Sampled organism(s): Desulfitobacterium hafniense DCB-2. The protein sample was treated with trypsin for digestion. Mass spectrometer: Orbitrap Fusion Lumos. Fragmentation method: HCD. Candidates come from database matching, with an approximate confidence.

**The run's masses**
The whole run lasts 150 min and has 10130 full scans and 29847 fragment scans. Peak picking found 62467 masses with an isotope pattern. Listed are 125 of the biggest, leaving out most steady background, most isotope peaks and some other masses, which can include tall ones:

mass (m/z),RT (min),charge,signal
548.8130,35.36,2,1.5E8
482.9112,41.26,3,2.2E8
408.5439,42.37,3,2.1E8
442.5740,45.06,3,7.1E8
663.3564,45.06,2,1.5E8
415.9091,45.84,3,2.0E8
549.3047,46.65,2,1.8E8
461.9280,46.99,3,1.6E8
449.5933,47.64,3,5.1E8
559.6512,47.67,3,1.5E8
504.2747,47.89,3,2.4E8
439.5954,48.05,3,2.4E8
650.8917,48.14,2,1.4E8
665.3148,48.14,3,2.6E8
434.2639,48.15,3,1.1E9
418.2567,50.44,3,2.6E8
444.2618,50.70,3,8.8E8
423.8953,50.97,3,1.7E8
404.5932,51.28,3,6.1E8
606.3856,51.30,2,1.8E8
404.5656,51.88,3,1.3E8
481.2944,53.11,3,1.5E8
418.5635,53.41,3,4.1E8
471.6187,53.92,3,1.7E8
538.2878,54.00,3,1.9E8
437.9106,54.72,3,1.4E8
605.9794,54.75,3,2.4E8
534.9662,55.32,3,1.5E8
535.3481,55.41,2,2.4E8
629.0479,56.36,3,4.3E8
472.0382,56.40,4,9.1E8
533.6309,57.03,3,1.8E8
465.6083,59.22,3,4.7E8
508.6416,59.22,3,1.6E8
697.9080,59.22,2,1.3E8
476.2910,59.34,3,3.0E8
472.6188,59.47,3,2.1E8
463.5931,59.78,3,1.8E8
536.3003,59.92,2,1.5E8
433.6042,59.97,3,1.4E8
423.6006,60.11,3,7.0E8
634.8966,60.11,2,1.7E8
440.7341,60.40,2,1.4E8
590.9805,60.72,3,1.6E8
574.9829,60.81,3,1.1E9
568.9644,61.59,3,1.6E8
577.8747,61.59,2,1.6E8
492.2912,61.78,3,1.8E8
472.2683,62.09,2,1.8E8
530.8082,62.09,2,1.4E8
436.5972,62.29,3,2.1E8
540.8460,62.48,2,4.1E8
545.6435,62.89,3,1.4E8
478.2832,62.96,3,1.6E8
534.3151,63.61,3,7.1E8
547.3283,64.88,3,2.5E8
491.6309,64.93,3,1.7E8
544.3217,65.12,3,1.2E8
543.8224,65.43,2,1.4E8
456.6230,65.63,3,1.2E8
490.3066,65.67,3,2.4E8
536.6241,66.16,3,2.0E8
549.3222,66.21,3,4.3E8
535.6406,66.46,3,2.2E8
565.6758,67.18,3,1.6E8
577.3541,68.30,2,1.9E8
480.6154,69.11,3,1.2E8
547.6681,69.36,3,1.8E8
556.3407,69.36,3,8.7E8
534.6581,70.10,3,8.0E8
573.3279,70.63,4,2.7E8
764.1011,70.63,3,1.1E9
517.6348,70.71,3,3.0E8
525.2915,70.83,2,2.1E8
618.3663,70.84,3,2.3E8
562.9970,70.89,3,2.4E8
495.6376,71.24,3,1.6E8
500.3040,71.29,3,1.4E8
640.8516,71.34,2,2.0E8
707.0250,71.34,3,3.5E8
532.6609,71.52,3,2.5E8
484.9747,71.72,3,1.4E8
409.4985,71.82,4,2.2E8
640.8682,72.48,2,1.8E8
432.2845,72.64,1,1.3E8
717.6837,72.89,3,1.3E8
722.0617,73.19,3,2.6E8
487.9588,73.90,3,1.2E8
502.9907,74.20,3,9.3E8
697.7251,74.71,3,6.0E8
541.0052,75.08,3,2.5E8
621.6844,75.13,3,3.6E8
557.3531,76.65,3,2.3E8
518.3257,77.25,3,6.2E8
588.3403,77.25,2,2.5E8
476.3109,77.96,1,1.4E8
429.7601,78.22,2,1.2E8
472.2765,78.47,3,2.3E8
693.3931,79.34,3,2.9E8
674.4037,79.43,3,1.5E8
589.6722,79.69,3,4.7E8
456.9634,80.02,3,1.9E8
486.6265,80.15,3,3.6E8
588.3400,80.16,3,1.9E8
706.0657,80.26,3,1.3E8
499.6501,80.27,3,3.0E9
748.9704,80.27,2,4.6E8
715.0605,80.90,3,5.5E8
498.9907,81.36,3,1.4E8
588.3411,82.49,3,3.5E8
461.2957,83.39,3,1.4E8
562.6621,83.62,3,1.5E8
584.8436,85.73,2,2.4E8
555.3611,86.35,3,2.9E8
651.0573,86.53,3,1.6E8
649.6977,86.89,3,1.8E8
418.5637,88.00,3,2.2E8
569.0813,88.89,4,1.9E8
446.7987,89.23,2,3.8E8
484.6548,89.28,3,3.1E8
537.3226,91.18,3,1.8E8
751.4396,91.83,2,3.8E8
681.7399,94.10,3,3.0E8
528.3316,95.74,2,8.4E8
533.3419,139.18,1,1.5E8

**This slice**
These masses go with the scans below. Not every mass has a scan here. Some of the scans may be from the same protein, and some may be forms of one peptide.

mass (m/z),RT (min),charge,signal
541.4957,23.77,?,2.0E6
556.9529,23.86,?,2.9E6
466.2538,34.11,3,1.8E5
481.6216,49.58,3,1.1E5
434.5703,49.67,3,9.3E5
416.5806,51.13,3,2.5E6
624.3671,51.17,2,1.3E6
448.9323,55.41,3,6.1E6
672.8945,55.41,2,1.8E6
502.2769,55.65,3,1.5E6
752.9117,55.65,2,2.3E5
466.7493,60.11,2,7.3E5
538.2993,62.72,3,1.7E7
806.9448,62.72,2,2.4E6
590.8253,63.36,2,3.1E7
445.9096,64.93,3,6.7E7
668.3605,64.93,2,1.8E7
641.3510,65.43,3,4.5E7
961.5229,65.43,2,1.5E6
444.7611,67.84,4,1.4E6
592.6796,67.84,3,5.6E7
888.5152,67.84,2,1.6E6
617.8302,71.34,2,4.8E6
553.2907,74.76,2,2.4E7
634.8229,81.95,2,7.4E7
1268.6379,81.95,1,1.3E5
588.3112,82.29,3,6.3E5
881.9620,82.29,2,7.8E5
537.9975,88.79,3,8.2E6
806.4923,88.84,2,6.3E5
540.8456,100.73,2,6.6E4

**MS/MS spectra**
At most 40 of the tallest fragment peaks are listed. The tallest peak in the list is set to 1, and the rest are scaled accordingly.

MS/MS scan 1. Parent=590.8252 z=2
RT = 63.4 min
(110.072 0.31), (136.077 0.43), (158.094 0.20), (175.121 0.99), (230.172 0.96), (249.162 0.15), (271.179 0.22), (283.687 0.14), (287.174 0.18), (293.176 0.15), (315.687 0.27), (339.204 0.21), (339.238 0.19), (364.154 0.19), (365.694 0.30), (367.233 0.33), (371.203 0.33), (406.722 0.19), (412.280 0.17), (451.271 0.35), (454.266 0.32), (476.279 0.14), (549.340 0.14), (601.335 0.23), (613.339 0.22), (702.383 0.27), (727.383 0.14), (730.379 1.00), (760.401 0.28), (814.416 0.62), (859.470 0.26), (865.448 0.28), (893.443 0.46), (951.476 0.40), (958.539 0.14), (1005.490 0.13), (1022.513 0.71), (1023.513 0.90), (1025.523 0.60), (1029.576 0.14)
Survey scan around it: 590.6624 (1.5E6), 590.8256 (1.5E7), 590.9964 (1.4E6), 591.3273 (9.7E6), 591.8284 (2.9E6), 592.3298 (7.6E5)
Identified fragments: 175.121 y1, 451.271 y3, 727.383 y5, 814.416 y6, 367.233 b1, 454.266 b2, 601.335 b3, 730.379 b4, 365.694 b4^2, 893.443 b5, 158.094 y1-NH3, 271.179 y2-NH3, 339.238 a1, 702.383 a4, 865.448 a5, 364.154 internal SFE, 110.072 imm H, 136.077 imm Y, 230.172 intact tag
Sequence: (+229.16)-HSFEYLR (very strong, 99%)
Source protein: Asparagine--tRNA ligase (asnS, Q24MK1)

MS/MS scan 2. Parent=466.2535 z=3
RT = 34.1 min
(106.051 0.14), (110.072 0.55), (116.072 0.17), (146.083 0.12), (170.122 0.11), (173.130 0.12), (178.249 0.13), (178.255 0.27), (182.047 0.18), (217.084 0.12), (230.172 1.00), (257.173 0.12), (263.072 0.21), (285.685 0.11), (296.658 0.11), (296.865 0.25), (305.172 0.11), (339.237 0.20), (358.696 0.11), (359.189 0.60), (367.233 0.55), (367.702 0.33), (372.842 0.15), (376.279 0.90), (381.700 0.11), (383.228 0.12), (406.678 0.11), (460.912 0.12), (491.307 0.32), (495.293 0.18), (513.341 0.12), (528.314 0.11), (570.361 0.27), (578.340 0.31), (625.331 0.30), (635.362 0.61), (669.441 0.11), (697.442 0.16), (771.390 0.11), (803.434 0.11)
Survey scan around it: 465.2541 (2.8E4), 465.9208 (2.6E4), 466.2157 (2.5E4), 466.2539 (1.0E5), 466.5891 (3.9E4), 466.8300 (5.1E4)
Identified fragments: 376.279 y1, 491.307 y2, 578.340 y3, 635.362 y4, 367.233 b1, 495.293 b2, 305.172 b3^2, 381.700 b4^2, 771.390 y5-NH3, 296.658 b3-NH3^2, 339.237 a1, 110.072 imm H, 230.172 intact tag
Sequence: (+229.16)-HQNH(+15.99)GSDK(+229.16) (moderate, 70%)
Source protein: Ubiquitin-associated-domain-containing protein (Dhaf_2232, B8FSQ4), if the peptide is right

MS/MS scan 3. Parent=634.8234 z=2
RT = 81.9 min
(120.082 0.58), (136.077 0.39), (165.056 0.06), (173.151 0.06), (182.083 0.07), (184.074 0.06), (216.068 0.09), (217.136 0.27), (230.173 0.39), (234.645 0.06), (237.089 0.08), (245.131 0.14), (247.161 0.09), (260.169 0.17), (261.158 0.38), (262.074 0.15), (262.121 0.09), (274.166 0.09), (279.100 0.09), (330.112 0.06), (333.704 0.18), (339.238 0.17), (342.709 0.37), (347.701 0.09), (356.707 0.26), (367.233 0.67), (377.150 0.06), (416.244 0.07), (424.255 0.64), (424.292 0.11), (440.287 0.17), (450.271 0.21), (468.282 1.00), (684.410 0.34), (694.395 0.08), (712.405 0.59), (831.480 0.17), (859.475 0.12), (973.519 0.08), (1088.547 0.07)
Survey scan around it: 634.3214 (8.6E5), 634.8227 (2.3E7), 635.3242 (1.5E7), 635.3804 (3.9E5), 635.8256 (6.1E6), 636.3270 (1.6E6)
Identified fragments: 182.083 y1, 367.233 b1, 468.282 b2, 712.405 b4, 356.707 b4^2, 859.475 b5, 973.519 b6, 279.100 y2-NH3, 450.271 b2-H2O, 694.395 b4-H2O, 347.701 b4-H2O^2, 339.238 a1, 440.287 a2, 684.410 a4, 831.480 a5, 217.136 internal PF-CO, 245.131 internal PF, 262.121 internal FN, 120.082 imm F, 136.077 imm Y, 230.173 intact tag
Sequence: (+229.16)-HTPFFNNY (very strong, 99%)
Source protein: Elongation factor Tu (tuf, B8G1W4)

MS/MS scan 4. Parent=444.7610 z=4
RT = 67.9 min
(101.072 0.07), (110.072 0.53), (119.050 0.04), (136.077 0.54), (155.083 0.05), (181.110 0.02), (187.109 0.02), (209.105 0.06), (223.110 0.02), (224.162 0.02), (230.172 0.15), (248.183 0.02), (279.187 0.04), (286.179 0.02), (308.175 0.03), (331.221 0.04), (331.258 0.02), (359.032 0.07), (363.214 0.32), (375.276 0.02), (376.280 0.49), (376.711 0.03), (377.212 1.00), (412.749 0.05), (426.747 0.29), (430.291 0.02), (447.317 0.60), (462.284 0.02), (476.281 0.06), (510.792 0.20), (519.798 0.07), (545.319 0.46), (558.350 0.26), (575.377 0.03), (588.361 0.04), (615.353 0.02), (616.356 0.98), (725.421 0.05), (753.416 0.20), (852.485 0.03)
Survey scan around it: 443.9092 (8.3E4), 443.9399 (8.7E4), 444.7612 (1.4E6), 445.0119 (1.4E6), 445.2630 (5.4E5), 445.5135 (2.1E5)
Identified fragments: 376.280 y1, 447.317 y2, 224.162 y2^2, 575.377 y3, 331.221 b1, 430.291 b2, 545.319 b3, 616.356 b4, 753.416 b5, 377.212 b5^2, 852.485 b6, 426.747 b6^2, 476.281 b7^2, 519.798 b8^2, 558.350 y3-NH3, 510.792 b8-H2O^2, 588.361 a4, 725.421 a5, 181.110 internal AH-CO, 187.109 internal VS, 209.105 internal AH, 286.179 internal VVS, 308.175 internal AHV, 101.072 imm Q, 110.072 imm H, 136.077 imm Y, 230.172 intact tag
Sequence: (+229.16)-TVDAHVVSYQAK(+229.16) (very strong, 99%)
Source protein: Ubiquitin-associated-domain-containing protein (Dhaf_2232, B8FSQ4)

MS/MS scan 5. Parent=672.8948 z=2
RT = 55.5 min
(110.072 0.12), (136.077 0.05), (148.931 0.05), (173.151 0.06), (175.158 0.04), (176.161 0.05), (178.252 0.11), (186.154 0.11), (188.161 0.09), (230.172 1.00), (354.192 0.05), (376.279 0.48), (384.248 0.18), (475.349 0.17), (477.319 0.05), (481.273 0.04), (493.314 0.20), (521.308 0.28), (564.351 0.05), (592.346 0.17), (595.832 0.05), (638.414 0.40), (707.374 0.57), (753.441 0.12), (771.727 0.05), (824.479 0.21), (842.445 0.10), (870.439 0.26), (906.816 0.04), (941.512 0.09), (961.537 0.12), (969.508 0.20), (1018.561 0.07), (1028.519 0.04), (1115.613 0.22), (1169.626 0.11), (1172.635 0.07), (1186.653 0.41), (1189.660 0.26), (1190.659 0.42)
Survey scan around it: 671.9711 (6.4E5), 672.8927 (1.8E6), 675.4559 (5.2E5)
Identified fragments: 376.279 y1, 475.349 y2, 638.414 y3, 753.441 y4, 824.479 y5, 961.537 y6, 481.273 y6^2, 1018.561 y7, 384.248 b2, 521.308 b3, 592.346 b4, 707.374 b5, 354.192 b5^2, 870.439 b6, 969.508 b7, 493.314 a3, 564.351 a4, 842.445 a6, 941.512 a7, 110.072 imm H, 136.077 imm Y, 230.172 intact tag
Sequence: (+229.16)-PGHADYVK(+229.16) (very strong, 99%)
Source protein: Elongation factor Tu (tuf, B8G1W4)

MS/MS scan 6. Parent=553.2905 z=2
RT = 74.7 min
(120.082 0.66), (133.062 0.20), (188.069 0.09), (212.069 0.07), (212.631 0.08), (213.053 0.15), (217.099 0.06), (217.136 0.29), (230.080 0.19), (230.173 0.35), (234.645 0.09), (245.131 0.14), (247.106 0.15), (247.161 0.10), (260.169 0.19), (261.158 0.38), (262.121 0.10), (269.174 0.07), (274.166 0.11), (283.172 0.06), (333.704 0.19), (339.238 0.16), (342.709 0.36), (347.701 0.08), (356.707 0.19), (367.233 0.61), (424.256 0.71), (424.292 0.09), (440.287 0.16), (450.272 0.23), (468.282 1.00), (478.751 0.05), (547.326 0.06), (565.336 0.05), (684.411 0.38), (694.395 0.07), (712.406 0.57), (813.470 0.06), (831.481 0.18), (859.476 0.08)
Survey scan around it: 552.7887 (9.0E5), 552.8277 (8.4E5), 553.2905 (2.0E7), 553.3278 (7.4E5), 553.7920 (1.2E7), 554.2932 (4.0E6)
Compared with scan 3, the neutral mass is about 163.07 Da lighter. The peaks in common include that scan's b1, b2, b4, b4^2 and b5.
Identified fragments: 133.062 y1, 247.106 y2, 367.233 b1, 468.282 b2, 565.336 b3, 712.406 b4, 356.707 b4^2, 859.476 b5, 230.080 y2-NH3, 450.272 b2-H2O, 547.326 b3-H2O, 694.395 b4-H2O, 347.701 b4-H2O^2, 478.751 b6-NH3^2, 339.238 a1, 440.287 a2, 684.411 a4, 831.481 a5, 217.136 internal PF-CO, 245.131 internal PF, 262.121 internal FN, 120.082 imm F, 230.173 intact tag
Sequence: (+229.16)-HTPFFNN (very strong, 99%)
Source protein: Elongation factor Tu (tuf, B8G1W4)

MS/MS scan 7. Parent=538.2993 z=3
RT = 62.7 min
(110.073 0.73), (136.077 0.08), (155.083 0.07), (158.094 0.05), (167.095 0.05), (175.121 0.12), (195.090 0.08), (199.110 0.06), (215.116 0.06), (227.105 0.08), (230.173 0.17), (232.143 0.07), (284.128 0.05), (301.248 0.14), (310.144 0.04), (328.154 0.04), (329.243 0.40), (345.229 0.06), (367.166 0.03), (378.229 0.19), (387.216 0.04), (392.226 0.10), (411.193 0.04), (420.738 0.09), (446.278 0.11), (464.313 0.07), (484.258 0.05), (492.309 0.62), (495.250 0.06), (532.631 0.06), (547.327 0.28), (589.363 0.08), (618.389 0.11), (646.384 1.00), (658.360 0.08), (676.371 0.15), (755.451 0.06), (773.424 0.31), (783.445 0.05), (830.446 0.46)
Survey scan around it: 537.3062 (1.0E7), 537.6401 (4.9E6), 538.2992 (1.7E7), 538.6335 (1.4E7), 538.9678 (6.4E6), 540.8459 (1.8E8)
Identified fragments: 175.121 y1, 232.143 y2, 345.229 y3, 446.278 y4, 547.327 y5, 676.371 y6, 773.424 y7, 387.216 y7^2, 830.446 y8, 484.258 y9^2, 329.243 b1, 492.309 b2, 589.363 b3, 646.384 b4, 783.445 b5, 392.226 b5^2, 420.738 b6^2, 158.094 y1-NH3, 215.116 y2-NH3, 658.360 y6-H2O, 301.248 a1, 464.313 a2, 618.389 a4, 755.451 a5, 155.083 internal PG, 167.095 internal GH-CO, 195.090 internal GH, 199.110 internal PE-CO, 227.105 internal PE, 284.128 internal GPE, 310.144 internal PET-H2O, 328.154 internal PET, 110.073 imm H, 136.077 imm Y, 230.173 intact tag
Sequence: (+229.16)-VYPGHGPETTIGR (very strong, 99%)
Source protein: Beta-lactamase domain protein (Dhaf_3607, B8FQT7)

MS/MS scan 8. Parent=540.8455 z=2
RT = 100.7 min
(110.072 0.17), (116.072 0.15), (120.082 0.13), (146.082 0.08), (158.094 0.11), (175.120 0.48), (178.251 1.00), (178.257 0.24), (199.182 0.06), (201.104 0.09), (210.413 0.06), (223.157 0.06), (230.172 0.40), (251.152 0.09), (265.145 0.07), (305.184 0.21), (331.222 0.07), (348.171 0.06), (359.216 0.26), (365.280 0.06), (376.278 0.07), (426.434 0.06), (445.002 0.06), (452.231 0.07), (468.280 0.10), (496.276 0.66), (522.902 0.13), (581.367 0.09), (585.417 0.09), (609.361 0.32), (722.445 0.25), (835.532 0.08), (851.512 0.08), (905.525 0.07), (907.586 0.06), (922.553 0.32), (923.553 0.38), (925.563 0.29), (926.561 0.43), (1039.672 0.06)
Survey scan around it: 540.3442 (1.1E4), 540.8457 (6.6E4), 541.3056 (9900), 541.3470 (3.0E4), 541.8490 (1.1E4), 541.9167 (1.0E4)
Identified fragments: 175.120 y1, 585.417 y5, 359.216 b1, 496.276 b2, 609.361 b3, 722.445 b4, 835.532 b5, 158.094 y1-NH3, 331.222 a1, 468.280 a2, 581.367 a3, 110.072 imm H, 230.172 intact tag
Sequence: (+229.16)-EHILLAR (very strong, 99%)
Source protein: Elongation factor Tu (tuf, B8G1W4)

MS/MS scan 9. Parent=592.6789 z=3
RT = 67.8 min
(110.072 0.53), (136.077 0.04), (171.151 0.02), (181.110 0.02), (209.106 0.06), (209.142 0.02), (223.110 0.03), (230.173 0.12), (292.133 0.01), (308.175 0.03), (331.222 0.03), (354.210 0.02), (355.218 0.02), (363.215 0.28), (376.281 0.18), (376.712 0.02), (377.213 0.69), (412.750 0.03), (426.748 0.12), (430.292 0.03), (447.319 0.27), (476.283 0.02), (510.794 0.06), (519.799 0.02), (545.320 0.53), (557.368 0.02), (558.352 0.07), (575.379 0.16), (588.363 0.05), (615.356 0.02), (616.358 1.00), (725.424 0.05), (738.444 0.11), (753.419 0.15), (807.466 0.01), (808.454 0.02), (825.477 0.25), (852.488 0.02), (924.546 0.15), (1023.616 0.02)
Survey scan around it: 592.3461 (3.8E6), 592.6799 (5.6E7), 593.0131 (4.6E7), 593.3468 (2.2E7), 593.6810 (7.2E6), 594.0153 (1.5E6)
Same neutral mass as scan 4, at another charge and at about the same time. Shared peaks include that scan's b5^2, b6, b6^2, b7^2, b8^2, y1, y2 and y3.
Identified fragments: 376.281 y1, 447.319 y2, 575.379 y3, 738.444 y4, 825.477 y5, 924.546 y6, 1023.616 y7, 331.222 b1, 430.292 b2, 545.320 b3, 616.358 b4, 753.419 b5, 377.213 b5^2, 852.488 b6, 426.748 b6^2, 476.283 b7^2, 519.799 b8^2, 557.368 y3-H2O, 558.352 y3-NH3, 807.466 y5-H2O, 808.454 y5-NH3, 510.794 b8-H2O^2, 588.363 a4, 725.424 a5, 181.110 internal AH-CO, 209.106 internal AH, 292.133 internal YQ, 308.175 internal AHV, 110.072 imm H, 136.077 imm Y, 230.173 intact tag
Sequence: (+229.16)-TVDAHVVSYQAK(+229.16) (very strong, 99%)
Source protein: Ubiquitin-associated-domain-containing protein (Dhaf_2232, B8FSQ4)

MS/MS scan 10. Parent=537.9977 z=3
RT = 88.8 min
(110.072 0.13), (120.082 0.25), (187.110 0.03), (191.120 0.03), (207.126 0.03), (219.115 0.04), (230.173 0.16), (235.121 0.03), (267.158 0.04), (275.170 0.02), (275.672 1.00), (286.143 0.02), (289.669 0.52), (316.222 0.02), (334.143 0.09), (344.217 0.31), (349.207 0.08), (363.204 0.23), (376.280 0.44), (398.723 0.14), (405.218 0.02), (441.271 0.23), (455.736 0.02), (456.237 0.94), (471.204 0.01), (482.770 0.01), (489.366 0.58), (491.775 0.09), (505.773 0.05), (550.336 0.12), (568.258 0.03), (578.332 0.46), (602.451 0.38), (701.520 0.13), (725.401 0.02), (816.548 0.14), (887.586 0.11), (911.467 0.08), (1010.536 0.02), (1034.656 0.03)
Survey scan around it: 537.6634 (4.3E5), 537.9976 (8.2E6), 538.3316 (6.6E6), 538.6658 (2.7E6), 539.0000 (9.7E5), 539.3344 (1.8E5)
Identified fragments: 376.280 y1, 489.366 y2, 602.451 y3, 701.520 y4, 816.548 y5, 887.586 y6, 1034.656 y7, 344.217 b1, 441.271 b2, 578.332 b3, 289.669 b3^2, 725.401 b4, 363.204 b4^2, 398.723 b5^2, 911.467 b6, 456.237 b6^2, 1010.536 b7, 505.773 b7^2, 316.222 a1, 550.336 a3, 191.120 internal FA-CO, 207.126 internal PH-CO, 219.115 internal FA, 235.121 internal PH, 286.143 internal ADV, 334.143 internal FAD, 471.204 internal HFAD, 568.258 internal PHFAD, 110.072 imm H, 120.082 imm F, 230.173 intact tag
Sequence: (+229.16)-NPHFADVLLK(+229.16) (very strong, 99%)
Source protein: Lipid II isoglutaminyl synthase (glutamine-hydrolyzing) subunit GatD (gatD, B8G284)

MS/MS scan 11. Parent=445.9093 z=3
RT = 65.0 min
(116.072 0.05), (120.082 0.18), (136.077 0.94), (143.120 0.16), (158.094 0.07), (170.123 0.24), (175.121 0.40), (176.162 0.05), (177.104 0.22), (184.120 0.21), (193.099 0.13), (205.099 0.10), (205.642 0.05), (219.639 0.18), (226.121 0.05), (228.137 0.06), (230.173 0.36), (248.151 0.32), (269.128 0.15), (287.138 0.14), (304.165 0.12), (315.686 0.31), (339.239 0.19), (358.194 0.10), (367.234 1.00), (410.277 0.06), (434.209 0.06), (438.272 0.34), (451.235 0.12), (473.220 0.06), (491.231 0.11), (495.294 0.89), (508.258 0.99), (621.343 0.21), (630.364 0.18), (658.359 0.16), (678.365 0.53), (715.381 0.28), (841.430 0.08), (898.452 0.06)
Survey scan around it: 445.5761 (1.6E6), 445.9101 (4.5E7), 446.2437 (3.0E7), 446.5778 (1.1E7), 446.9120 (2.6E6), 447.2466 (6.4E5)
Identified fragments: 175.121 y1, 304.165 y2, 451.235 y3, 226.121 y3^2, 508.258 y4, 621.343 y5, 678.365 y6, 841.430 y7, 898.452 y8, 367.234 b1, 184.120 b1^2, 438.272 b2, 219.639 b2^2, 495.294 b3, 248.151 b3^2, 658.359 b4, 715.381 b5, 358.194 b5^2, 158.094 y1-NH3, 287.138 y2-NH3, 434.209 y3-NH3, 491.231 y4-NH3, 339.239 a1, 410.277 a2, 630.364 a4, 177.104 internal GF-CO, 205.099 internal GF, 228.137 internal GLG, 120.082 imm F, 136.077 imm Y, 230.173 intact tag
Sequence: (+229.16)-HAGYGLGFER (very strong, 99%)
Source protein: Asparagine--tRNA ligase (asnS, Q24MK1)

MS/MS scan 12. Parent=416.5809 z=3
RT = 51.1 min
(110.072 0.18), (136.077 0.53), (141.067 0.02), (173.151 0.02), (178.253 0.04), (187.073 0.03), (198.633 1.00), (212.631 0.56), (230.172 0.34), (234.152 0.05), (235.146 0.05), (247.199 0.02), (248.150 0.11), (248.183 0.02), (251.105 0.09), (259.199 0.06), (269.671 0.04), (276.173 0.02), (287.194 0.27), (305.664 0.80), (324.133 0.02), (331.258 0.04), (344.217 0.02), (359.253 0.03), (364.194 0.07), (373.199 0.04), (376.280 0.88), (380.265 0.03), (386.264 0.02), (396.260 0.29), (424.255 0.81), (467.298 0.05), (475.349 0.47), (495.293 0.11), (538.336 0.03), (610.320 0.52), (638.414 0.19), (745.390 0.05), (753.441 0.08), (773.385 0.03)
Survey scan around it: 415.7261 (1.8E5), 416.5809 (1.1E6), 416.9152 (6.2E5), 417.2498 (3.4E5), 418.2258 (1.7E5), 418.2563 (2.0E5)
Relative to scan 5, the neutral mass is about 97.05 Da lighter. Shared peaks include scan 5's y1, y2, y3 and y4. Shifted by that mass, divided by the ion's charge: that scan's b2 to 287.194 (b1 here), b3 to 424.255 (b2 here), b4 to 495.293 (b3 here), b5 to 610.320 (b4 here), b5^2 to 305.664 (b4^2 here).
Identified fragments: 376.280 y1, 475.349 y2, 638.414 y3, 753.441 y4, 287.194 b1, 424.255 b2, 212.631 b2^2, 495.293 b3, 248.150 b3^2, 610.320 b4, 305.664 b4^2, 773.385 b5, 359.253 y1-NH3, 259.199 a1, 396.260 a2, 467.298 a3, 745.390 a5, 187.073 internal AD, 324.133 internal HAD, 110.072 imm H, 136.077 imm Y, 230.172 intact tag
Sequence: (+229.16)-GHADYVK(+229.16) (very strong, 99%)
Source protein: Elongation factor Tu (tuf, B8G1W4)

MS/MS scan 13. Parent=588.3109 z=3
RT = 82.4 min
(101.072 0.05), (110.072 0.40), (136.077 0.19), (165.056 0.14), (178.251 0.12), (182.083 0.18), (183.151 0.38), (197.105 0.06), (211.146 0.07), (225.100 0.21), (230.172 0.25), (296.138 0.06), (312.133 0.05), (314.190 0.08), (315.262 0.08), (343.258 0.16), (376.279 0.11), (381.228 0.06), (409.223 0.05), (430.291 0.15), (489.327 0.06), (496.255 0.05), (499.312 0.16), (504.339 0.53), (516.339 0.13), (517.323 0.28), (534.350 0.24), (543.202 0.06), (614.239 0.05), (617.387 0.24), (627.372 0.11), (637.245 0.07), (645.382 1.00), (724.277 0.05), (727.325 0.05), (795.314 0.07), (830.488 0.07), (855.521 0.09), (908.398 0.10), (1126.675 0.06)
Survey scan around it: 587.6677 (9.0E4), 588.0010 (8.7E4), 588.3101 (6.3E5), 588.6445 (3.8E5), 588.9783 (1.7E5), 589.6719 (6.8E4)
Identified fragments: 182.083 y1, 637.245 y5, 724.277 y6, 795.314 y7, 908.398 y8, 343.258 b1, 430.291 b2, 517.323 b3, 645.382 b4, 855.521 b6, 1126.675 b9, 499.312 b3-H2O, 627.372 b4-H2O, 315.262 a1, 489.327 a3, 617.387 a4, 183.151 internal PI-CO, 197.105 internal SH-CO, 211.146 internal PI, 225.100 internal SH, 296.138 internal ASH, 312.133 internal SHS, 409.223 internal LASH, 101.072 imm Q, 110.072 imm H, 136.077 imm Y, 230.172 intact tag
Sequence: (+229.16)-LSSQPILASHSC(+57.02)AY (very strong, 99%)
Source protein: Membrane dipeptidase (Dhaf_3100, B8G062)

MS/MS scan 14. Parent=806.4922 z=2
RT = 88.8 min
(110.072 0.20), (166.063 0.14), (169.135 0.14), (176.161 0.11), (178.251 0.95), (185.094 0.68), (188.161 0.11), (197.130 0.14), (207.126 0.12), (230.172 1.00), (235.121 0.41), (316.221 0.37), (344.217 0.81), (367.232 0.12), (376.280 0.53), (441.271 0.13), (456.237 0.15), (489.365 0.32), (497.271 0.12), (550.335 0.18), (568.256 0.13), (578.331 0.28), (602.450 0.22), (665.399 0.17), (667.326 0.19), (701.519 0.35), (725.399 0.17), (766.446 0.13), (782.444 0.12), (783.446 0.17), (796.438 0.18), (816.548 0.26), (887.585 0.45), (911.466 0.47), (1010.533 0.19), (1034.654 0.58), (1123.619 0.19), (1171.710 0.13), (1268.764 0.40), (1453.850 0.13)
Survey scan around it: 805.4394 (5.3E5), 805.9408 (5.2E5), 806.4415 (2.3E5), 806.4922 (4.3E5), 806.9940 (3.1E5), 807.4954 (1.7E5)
The same neutral mass as scan 10, in a different charge state and at about the same time. The peaks in common include that scan's b7, y1, y2, y3, y4, y5, y6 and y7.
Identified fragments: 376.280 y1, 489.365 y2, 602.450 y3, 701.519 y4, 816.548 y5, 887.585 y6, 1034.654 y7, 1171.710 y8, 1268.764 y9, 344.217 b1, 441.271 b2, 578.331 b3, 725.399 b4, 796.438 b5, 911.466 b6, 456.237 b6^2, 1010.533 b7, 1123.619 b8, 316.221 a1, 550.335 a3, 207.126 internal PH-CO, 235.121 internal PH, 568.256 internal PHFAD, 667.326 internal PHFADV, 110.072 imm H, 230.172 intact tag
Sequence: (+229.16)-NPHFADVLLK(+229.16) (very strong, 99%)
Source protein: Lipid II isoglutaminyl synthase (glutamine-hydrolyzing) subunit GatD (gatD, B8G284)

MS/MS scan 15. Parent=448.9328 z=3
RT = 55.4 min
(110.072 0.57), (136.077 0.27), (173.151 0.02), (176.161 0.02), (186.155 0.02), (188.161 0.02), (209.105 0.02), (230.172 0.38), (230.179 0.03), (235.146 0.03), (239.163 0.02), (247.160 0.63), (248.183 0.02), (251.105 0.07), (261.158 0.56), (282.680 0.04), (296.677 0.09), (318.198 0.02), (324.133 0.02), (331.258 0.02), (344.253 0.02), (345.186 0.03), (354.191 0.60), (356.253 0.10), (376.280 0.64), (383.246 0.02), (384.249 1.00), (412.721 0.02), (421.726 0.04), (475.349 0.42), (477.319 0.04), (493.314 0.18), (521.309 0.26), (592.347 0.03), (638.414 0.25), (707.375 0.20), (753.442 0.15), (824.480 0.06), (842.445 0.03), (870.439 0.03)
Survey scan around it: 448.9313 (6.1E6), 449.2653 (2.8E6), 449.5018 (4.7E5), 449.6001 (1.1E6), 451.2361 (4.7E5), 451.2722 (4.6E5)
The same neutral mass as scan 5, in a different charge state and at about the same time. The peaks in common include scan 5's b5, b5^2, b6, y1, y2, y3, y4 and y5.
Identified fragments: 376.280 y1, 475.349 y2, 638.414 y3, 753.442 y4, 824.480 y5, 384.249 b2, 521.309 b3, 261.158 b3^2, 592.347 b4, 296.677 b4^2, 707.375 b5, 354.191 b5^2, 870.439 b6, 345.186 b5-H2O^2, 356.253 a2, 493.314 a3, 842.445 a6, 209.105 internal HA, 324.133 internal HAD, 110.072 imm H, 136.077 imm Y, 230.172 intact tag
Sequence: (+229.16)-PGHADYVK(+229.16) (very strong, 99%)
Source protein: Elongation factor Tu (tuf, B8G1W4)

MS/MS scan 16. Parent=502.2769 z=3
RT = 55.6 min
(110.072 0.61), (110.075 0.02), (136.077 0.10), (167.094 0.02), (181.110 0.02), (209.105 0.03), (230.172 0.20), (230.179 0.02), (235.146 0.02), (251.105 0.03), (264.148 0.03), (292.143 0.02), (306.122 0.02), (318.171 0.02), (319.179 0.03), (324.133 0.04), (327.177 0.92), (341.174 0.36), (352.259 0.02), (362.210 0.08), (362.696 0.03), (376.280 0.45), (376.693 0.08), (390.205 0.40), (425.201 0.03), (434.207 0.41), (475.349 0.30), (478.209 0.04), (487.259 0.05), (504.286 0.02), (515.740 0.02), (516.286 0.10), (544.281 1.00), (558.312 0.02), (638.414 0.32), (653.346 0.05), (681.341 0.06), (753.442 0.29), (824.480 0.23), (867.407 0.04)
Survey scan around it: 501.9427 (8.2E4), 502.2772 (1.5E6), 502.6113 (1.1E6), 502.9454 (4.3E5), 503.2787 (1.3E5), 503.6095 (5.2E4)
Against scan 15, the neutral mass is about 160.03 Da heavier. The peaks in common include scan 15's y1, y2, y3, y4 and y5. Shifted by that mass, divided by the ion's charge: scan 15's b2 to 544.281 (b3 here), b3 to 681.341 (b4 here), b3^2 to 341.174 (b4^2 here), b4^2 to 376.693 (b5^2 here), b5 to 867.407 (b6 here).
Identified fragments: 376.280 y1, 475.349 y2, 638.414 y3, 753.442 y4, 824.480 y5, 558.312 y8^2, 390.205 b1, 487.259 b2, 544.281 b3, 681.341 b4, 341.174 b4^2, 376.693 b5^2, 867.407 b6, 434.207 b6^2, 515.740 b7^2, 425.201 b6-H2O^2, 362.210 a1, 516.286 a3, 653.346 a4, 181.110 internal HA-CO, 209.105 internal HA, 292.143 internal PGH, 324.133 internal HAD, 478.209 internal PGHAD, 110.072 imm H, 136.077 imm Y, 230.172 intact tag
Sequence: (+229.16)-C(+57.02)PGHADYVK(+229.16) (very strong, 99%)
Source protein: Elongation factor Tu (tuf, B8G1W4)

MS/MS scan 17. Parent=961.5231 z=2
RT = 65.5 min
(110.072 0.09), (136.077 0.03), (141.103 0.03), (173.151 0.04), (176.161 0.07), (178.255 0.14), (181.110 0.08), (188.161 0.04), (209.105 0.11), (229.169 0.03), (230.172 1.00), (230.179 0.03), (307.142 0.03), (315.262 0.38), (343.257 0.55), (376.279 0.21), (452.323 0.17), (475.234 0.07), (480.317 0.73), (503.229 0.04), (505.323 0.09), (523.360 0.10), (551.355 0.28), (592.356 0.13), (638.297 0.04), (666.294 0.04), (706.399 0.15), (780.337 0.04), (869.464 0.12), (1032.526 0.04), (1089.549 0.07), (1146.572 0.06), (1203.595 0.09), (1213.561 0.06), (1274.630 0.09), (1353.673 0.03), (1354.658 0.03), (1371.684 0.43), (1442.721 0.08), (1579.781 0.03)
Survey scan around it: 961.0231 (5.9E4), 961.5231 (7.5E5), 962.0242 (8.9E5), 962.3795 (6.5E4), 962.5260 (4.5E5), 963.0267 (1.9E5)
Identified fragments: 376.279 y1, 505.323 y2, 592.356 y3, 706.399 y4, 869.464 y5, 1032.526 y6, 1089.549 y7, 1146.572 y8, 1203.595 y9, 1274.630 y10, 1371.684 y11, 1442.721 y12, 1579.781 y13, 343.257 b1, 480.317 b2, 551.355 b3, 1353.673 y11-H2O, 1354.658 y11-NH3, 315.262 a1, 452.323 a2, 523.360 a3, 181.110 internal HA-CO, 209.105 internal HA, 503.229 internal PAGGGY, 110.072 imm H, 136.077 imm Y, 230.172 intact tag
Sequence: (+229.16)-IHAPAGGGYYNSEK(+229.16) (very strong, 99%)
Source protein: Ubiquitin-associated-domain-containing protein (Dhaf_2232, B8FSQ4)

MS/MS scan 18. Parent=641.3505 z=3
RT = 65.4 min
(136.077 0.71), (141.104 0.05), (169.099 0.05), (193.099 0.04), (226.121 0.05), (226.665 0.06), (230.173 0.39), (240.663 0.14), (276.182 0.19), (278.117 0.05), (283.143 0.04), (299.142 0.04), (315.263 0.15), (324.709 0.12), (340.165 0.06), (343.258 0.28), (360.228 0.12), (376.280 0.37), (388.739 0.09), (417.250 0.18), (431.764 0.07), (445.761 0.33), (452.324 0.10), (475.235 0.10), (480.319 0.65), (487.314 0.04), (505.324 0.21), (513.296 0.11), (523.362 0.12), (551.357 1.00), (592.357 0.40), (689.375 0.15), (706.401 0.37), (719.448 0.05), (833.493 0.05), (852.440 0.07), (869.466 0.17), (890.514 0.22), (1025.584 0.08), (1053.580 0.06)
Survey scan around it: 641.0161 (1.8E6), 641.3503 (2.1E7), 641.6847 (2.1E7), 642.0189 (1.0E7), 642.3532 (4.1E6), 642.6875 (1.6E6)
The same neutral mass as scan 17, at another charge and at about the same time. The peaks in common include that scan's b1, b2, b3, y1, y2, y3, y4 and y5.
Identified fragments: 376.280 y1, 505.324 y2, 592.357 y3, 706.401 y4, 869.466 y5, 343.258 b1, 480.319 b2, 240.663 b2^2, 551.357 b3, 276.182 b3^2, 324.709 b4^2, 719.448 b5, 360.228 b5^2, 388.739 b6^2, 833.493 b7, 417.250 b7^2, 890.514 b8, 445.761 b8^2, 1053.580 b9, 487.314 y2-H2O, 689.375 y4-NH3, 852.440 y5-NH3, 315.263 a1, 452.324 a2, 523.362 a3, 1025.584 a9, 141.104 internal AP-CO, 169.099 internal AP, 226.121 internal PAG, 278.117 internal YN, 283.143 internal PAGG, 340.165 internal PAGGG, 136.077 imm Y, 230.173 intact tag
Sequence: (+229.16)-IHAPAGGGYYNSEK(+229.16) (very strong, 99%)
Source protein: Ubiquitin-associated-domain-containing protein (Dhaf_2232, B8FSQ4)

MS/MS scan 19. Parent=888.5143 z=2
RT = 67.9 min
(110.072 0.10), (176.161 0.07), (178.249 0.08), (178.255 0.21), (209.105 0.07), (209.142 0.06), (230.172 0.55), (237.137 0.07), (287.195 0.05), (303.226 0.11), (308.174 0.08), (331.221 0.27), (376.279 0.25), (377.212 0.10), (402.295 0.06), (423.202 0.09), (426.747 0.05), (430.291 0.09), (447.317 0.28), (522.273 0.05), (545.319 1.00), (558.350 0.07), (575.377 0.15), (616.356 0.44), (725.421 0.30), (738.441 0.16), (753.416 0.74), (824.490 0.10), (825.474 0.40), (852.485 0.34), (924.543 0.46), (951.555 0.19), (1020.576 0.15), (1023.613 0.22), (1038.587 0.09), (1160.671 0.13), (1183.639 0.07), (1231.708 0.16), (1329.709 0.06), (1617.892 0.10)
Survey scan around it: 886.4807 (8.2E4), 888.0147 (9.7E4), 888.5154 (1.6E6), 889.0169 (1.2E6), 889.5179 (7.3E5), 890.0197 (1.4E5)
Same neutral mass as scan 9, at another charge and at about the same time. Recurring here: that scan's b6^2, y1, y2, y3, y4, y5, y6 and y7.
Identified fragments: 376.279 y1, 447.317 y2, 575.377 y3, 738.441 y4, 825.474 y5, 924.543 y6, 1023.613 y7, 1160.671 y8, 1231.708 y9, 331.221 b1, 430.291 b2, 545.319 b3, 616.356 b4, 753.416 b5, 852.485 b6, 426.747 b6^2, 951.555 b7, 1038.587 b8, 1329.709 b10, 558.350 y3-NH3, 1020.576 b8-H2O, 1183.639 b9-H2O, 303.226 a1, 402.295 a2, 725.421 a5, 824.490 a6, 209.105 internal AH, 209.142 internal HV-CO, 237.137 internal HV, 308.174 internal AHV, 423.202 internal VDAH, 110.072 imm H, 230.172 intact tag
Sequence: (+229.16)-TVDAHVVSYQAK(+229.16) (very strong, 99%)
Source protein: Ubiquitin-associated-domain-containing protein (Dhaf_2232, B8FSQ4)

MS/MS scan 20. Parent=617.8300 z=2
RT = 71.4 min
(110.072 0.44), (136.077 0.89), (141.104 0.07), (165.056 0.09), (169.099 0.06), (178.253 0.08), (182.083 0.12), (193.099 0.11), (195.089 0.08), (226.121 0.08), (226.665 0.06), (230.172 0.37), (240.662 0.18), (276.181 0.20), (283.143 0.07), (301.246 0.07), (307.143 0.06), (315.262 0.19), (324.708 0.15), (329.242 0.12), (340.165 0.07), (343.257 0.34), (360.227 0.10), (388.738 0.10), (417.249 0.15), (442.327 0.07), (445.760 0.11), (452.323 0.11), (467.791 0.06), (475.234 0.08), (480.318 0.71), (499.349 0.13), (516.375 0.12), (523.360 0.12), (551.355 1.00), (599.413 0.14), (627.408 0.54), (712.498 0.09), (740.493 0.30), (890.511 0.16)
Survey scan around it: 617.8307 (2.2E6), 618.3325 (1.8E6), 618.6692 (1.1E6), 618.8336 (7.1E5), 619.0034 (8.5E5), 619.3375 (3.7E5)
Compared with scan 18, this peptide measures about 687.38 Da lighter. The peaks in common include scan 18's b1, b2, b3, b5^2, b6^2, b7^2, b8 and b8^2. Moved by the same mass: scan 18's y5 to 182.083 (y1 here).
Identified fragments: 182.083 y1, 343.257 b1, 480.318 b2, 551.355 b3, 360.227 b5^2, 388.738 b6^2, 417.249 b7^2, 890.511 b8, 445.760 b8^2, 315.262 a1, 452.323 a2, 523.360 a3, 141.104 internal AP-CO, 169.099 internal AP, 226.121 internal PAG, 283.143 internal PAGG, 340.165 internal PAGGG, 110.072 imm H, 136.077 imm Y, 230.172 intact tag
Sequence: (+229.16)-IHAPAGGGYY (very strong, 99%)
Source protein: Ubiquitin-associated-domain-containing protein (Dhaf_2232, B8FSQ4)

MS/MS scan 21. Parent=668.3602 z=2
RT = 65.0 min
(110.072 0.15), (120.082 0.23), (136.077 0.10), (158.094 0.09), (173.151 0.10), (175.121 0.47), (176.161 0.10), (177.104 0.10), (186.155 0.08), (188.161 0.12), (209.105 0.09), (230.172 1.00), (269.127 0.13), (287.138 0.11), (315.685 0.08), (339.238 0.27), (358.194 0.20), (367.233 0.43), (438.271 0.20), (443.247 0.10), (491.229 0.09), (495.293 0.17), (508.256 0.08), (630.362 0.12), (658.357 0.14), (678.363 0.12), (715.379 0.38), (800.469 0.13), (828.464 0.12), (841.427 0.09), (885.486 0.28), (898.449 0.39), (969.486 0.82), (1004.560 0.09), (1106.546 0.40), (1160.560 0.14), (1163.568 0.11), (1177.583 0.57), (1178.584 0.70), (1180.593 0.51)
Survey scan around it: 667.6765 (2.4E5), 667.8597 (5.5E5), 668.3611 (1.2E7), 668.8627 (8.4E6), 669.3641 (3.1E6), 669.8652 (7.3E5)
The same neutral mass as scan 11, at another charge and at about the same time. The peaks in common include scan 11's b4, b5, b5^2, y1, y4, y6, y7 and y8.
Identified fragments: 175.121 y1, 508.256 y4, 678.363 y6, 841.427 y7, 898.449 y8, 969.486 y9, 367.233 b1, 438.271 b2, 495.293 b3, 658.357 b4, 715.379 b5, 358.194 b5^2, 828.464 b6, 885.486 b7, 443.247 b7^2, 158.094 y1-NH3, 287.138 y2-NH3, 491.229 y4-NH3, 339.238 a1, 630.362 a4, 800.469 a6, 110.072 imm H, 120.082 imm F, 136.077 imm Y, 230.172 intact tag
Sequence: (+229.16)-HAGYGLGFER (very strong, 99%)
Source protein: Asparagine--tRNA ligase (asnS, Q24MK1)

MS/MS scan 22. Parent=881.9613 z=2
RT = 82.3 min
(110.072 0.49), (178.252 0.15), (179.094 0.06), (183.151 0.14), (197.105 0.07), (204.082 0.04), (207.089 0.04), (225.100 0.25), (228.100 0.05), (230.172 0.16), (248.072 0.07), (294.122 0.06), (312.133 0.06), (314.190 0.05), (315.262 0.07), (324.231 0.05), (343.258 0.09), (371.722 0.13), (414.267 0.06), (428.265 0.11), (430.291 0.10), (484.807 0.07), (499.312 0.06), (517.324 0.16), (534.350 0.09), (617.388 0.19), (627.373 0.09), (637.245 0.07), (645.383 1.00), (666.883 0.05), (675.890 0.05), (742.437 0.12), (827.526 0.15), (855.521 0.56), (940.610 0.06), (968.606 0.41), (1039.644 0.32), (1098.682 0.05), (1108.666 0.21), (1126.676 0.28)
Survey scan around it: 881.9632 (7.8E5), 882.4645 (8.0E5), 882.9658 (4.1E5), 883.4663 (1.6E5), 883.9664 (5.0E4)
Same neutral mass as scan 13, at another charge and at about the same time. Recurring here: that scan's b1, b2, b3, b4, b6, b9 and y5.
Identified fragments: 637.245 y5, 343.258 b1, 430.291 b2, 517.324 b3, 645.383 b4, 742.437 b5, 855.521 b6, 968.606 b7, 1039.644 b8, 1126.676 b9, 675.890 b11^2, 499.312 b3-H2O, 627.373 b4-H2O, 1108.666 b9-H2O, 666.883 b11-H2O^2, 315.262 a1, 617.388 a4, 827.526 a6, 940.610 a7, 1098.682 a9, 197.105 internal SH-CO, 207.089 internal SH-H2O, 225.100 internal SH, 248.072 internal SC(+57.02), 294.122 internal SHS-H2O, 312.133 internal SHS, 324.231 internal PIL, 110.072 imm H, 230.172 intact tag
Sequence: (+229.16)-LSSQPILASHSC(+57.02)AY (very strong, 99%)
Source protein: Membrane dipeptidase (Dhaf_3100, B8G062)

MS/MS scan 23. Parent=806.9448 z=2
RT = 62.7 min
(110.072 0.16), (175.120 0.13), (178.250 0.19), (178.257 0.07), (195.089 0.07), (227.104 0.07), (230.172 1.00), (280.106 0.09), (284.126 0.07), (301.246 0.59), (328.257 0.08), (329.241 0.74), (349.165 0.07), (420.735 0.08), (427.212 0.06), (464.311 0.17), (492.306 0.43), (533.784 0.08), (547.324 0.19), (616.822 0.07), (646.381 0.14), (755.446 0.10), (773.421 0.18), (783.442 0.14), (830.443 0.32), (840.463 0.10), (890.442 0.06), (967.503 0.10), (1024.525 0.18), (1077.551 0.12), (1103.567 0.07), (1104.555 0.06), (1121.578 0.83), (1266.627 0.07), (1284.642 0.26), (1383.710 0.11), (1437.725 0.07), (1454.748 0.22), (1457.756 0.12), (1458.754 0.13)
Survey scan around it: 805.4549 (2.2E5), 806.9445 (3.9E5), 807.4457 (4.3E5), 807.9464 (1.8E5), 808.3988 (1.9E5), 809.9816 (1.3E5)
Same neutral mass as scan 7, at another charge and at about the same time. Shared peaks include scan 7's b2, b4, b5, b6^2, y1, y5, y7 and y8.
Identified fragments: 175.120 y1, 547.324 y5, 773.421 y7, 830.443 y8, 967.503 y9, 1024.525 y10, 1121.578 y11, 1284.642 y12, 329.241 b1, 492.306 b2, 646.381 b4, 783.442 b5, 840.463 b6, 420.735 b6^2, 533.784 b8^2, 1103.567 y11-H2O, 1104.555 y11-NH3, 1266.627 y12-H2O, 301.246 a1, 464.311 a2, 755.446 a5, 195.089 internal GH, 227.104 internal PE, 284.126 internal GPE, 349.165 internal PGHG, 110.072 imm H, 230.172 intact tag
Sequence: (+229.16)-VYPGHGPETTIGR (very strong, 99%)
Source protein: Beta-lactamase domain protein (Dhaf_3607, B8FQT7)

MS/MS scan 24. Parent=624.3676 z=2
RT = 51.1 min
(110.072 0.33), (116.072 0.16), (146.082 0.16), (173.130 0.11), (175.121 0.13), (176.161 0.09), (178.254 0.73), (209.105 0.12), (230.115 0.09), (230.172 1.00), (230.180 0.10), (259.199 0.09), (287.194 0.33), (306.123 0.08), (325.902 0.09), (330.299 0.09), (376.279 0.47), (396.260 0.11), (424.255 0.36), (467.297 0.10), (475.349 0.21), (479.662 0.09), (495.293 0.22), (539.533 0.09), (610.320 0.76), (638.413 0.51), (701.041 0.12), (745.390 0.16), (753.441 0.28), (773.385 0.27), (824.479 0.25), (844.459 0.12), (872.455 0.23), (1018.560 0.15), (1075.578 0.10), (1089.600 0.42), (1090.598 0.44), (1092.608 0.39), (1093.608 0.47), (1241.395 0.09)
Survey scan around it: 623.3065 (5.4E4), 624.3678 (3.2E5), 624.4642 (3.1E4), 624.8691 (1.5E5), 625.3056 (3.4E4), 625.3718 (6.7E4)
Same neutral mass as scan 12, in a different charge state and at about the same time. Recurring here: that scan's b2, b3, b4, b5, y1, y2, y3 and y4.
Identified fragments: 376.279 y1, 475.349 y2, 638.413 y3, 753.441 y4, 824.479 y5, 287.194 b1, 424.255 b2, 495.293 b3, 610.320 b4, 773.385 b5, 872.455 b6, 259.199 a1, 396.260 a2, 467.297 a3, 745.390 a5, 844.459 a6, 209.105 internal HA, 110.072 imm H, 230.172 intact tag
Sequence: (+229.16)-GHADYVK(+229.16) (very strong, 99%)
Source protein: Elongation factor Tu (tuf, B8G1W4)

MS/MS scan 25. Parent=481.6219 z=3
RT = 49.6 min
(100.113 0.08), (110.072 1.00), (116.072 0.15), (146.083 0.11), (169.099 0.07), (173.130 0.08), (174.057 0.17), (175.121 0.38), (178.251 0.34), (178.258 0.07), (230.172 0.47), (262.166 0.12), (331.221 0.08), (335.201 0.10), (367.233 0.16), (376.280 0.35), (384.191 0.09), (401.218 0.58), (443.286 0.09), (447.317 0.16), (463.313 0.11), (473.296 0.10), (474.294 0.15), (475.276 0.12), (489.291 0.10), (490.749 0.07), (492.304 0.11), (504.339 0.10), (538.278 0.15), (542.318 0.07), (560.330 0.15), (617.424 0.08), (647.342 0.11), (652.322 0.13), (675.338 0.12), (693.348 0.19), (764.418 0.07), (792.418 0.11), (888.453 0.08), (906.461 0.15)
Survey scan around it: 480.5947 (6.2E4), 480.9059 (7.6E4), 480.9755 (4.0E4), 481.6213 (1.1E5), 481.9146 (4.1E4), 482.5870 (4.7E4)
Identified fragments: 376.280 y1, 504.339 y3, 617.424 y4, 174.057 b1, 652.322 b6-H2O, 230.172 intact tag
Sequence: (+42.01)-MLTNAPRLAGK(+229.16) (weak, 40%)
Source protein: Recombinase family protein (DSY3426, Q24RX7), if the peptide is right

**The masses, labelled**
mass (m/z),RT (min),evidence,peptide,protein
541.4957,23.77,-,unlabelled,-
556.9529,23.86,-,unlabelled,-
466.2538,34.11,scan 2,(+229.16)-HQNH(+15.99)GSDK(+229.16) (uncertain),"Ubiquitin-associated-domain-containing protein (B8FSQ4), if the peptide is right"
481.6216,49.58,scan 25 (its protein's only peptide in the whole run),(+42.01)-MLTNAPRLAGK(+229.16) (only a guess),"Recombinase family protein (Q24RX7), if the peptide is right (rests on one peptide)"
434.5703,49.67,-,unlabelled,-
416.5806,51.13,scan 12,(+229.16)-GHADYVK(+229.16),tuf
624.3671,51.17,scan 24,(+229.16)-GHADYVK(+229.16),tuf
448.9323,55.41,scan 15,(+229.16)-PGHADYVK(+229.16),tuf
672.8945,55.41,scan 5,(+229.16)-PGHADYVK(+229.16),tuf
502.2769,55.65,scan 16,(+229.16)-C(+57.02)PGHADYVK(+229.16),tuf
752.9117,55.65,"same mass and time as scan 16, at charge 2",(+229.16)-C(+57.02)PGHADYVK(+229.16),tuf
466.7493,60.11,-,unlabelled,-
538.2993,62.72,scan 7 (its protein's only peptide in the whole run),(+229.16)-VYPGHGPETTIGR,Beta-lactamase domain protein (B8FQT7) (rests on one peptide)
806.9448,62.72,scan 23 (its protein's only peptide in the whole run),(+229.16)-VYPGHGPETTIGR,Beta-lactamase domain protein (B8FQT7) (rests on one peptide)
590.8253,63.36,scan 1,(+229.16)-HSFEYLR,asnS
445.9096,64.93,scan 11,(+229.16)-HAGYGLGFER,asnS
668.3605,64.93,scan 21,(+229.16)-HAGYGLGFER,asnS
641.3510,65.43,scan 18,(+229.16)-IHAPAGGGYYNSEK(+229.16),Ubiquitin-associated-domain-containing protein (B8FSQ4)
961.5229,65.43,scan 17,(+229.16)-IHAPAGGGYYNSEK(+229.16),Ubiquitin-associated-domain-containing protein (B8FSQ4)
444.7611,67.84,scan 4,(+229.16)-TVDAHVVSYQAK(+229.16),Ubiquitin-associated-domain-containing protein (B8FSQ4)
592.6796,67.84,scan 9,(+229.16)-TVDAHVVSYQAK(+229.16),Ubiquitin-associated-domain-containing protein (B8FSQ4)
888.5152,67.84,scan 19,(+229.16)-TVDAHVVSYQAK(+229.16),Ubiquitin-associated-domain-containing protein (B8FSQ4)
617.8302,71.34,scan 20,(+229.16)-IHAPAGGGYY,Ubiquitin-associated-domain-containing protein (B8FSQ4)
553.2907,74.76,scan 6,(+229.16)-HTPFFNN,tuf
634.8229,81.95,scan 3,(+229.16)-HTPFFNNY,tuf
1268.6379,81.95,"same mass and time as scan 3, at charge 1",(+229.16)-HTPFFNNY,tuf
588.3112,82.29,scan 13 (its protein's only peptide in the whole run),(+229.16)-LSSQPILASHSC(+57.02)AY,Membrane dipeptidase (B8G062) (rests on one peptide)
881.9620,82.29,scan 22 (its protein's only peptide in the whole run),(+229.16)-LSSQPILASHSC(+57.02)AY,Membrane dipeptidase (B8G062) (rests on one peptide)
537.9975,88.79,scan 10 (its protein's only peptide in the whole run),(+229.16)-NPHFADVLLK(+229.16),gatD (rests on one peptide)
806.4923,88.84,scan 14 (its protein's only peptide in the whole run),(+229.16)-NPHFADVLLK(+229.16),gatD (rests on one peptide)
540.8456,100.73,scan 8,(+229.16)-EHILLAR,tuf

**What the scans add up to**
- Scans 1, 11 and 21: 2 peptides of Asparagine--tRNA ligase (asnS, Q24MK1). These scans cover residues 113-119 and 428-437 of its 463 residues.
- Scans 3, 5, 6, 8, 12, 15, 16 and 24: 6 peptides of Elongation factor Tu (tuf, B8G1W4). These scans cover residues 82-90, 118-124 and 326-333 of its 400 residues.
- Scans 4, 9, 17, 18, 19 and 20: 3 peptides of Ubiquitin-associated-domain-containing protein (Dhaf_2232, B8FSQ4). These scans cover residues 46-71 of its 183 residues. Scan 2 may belong here too.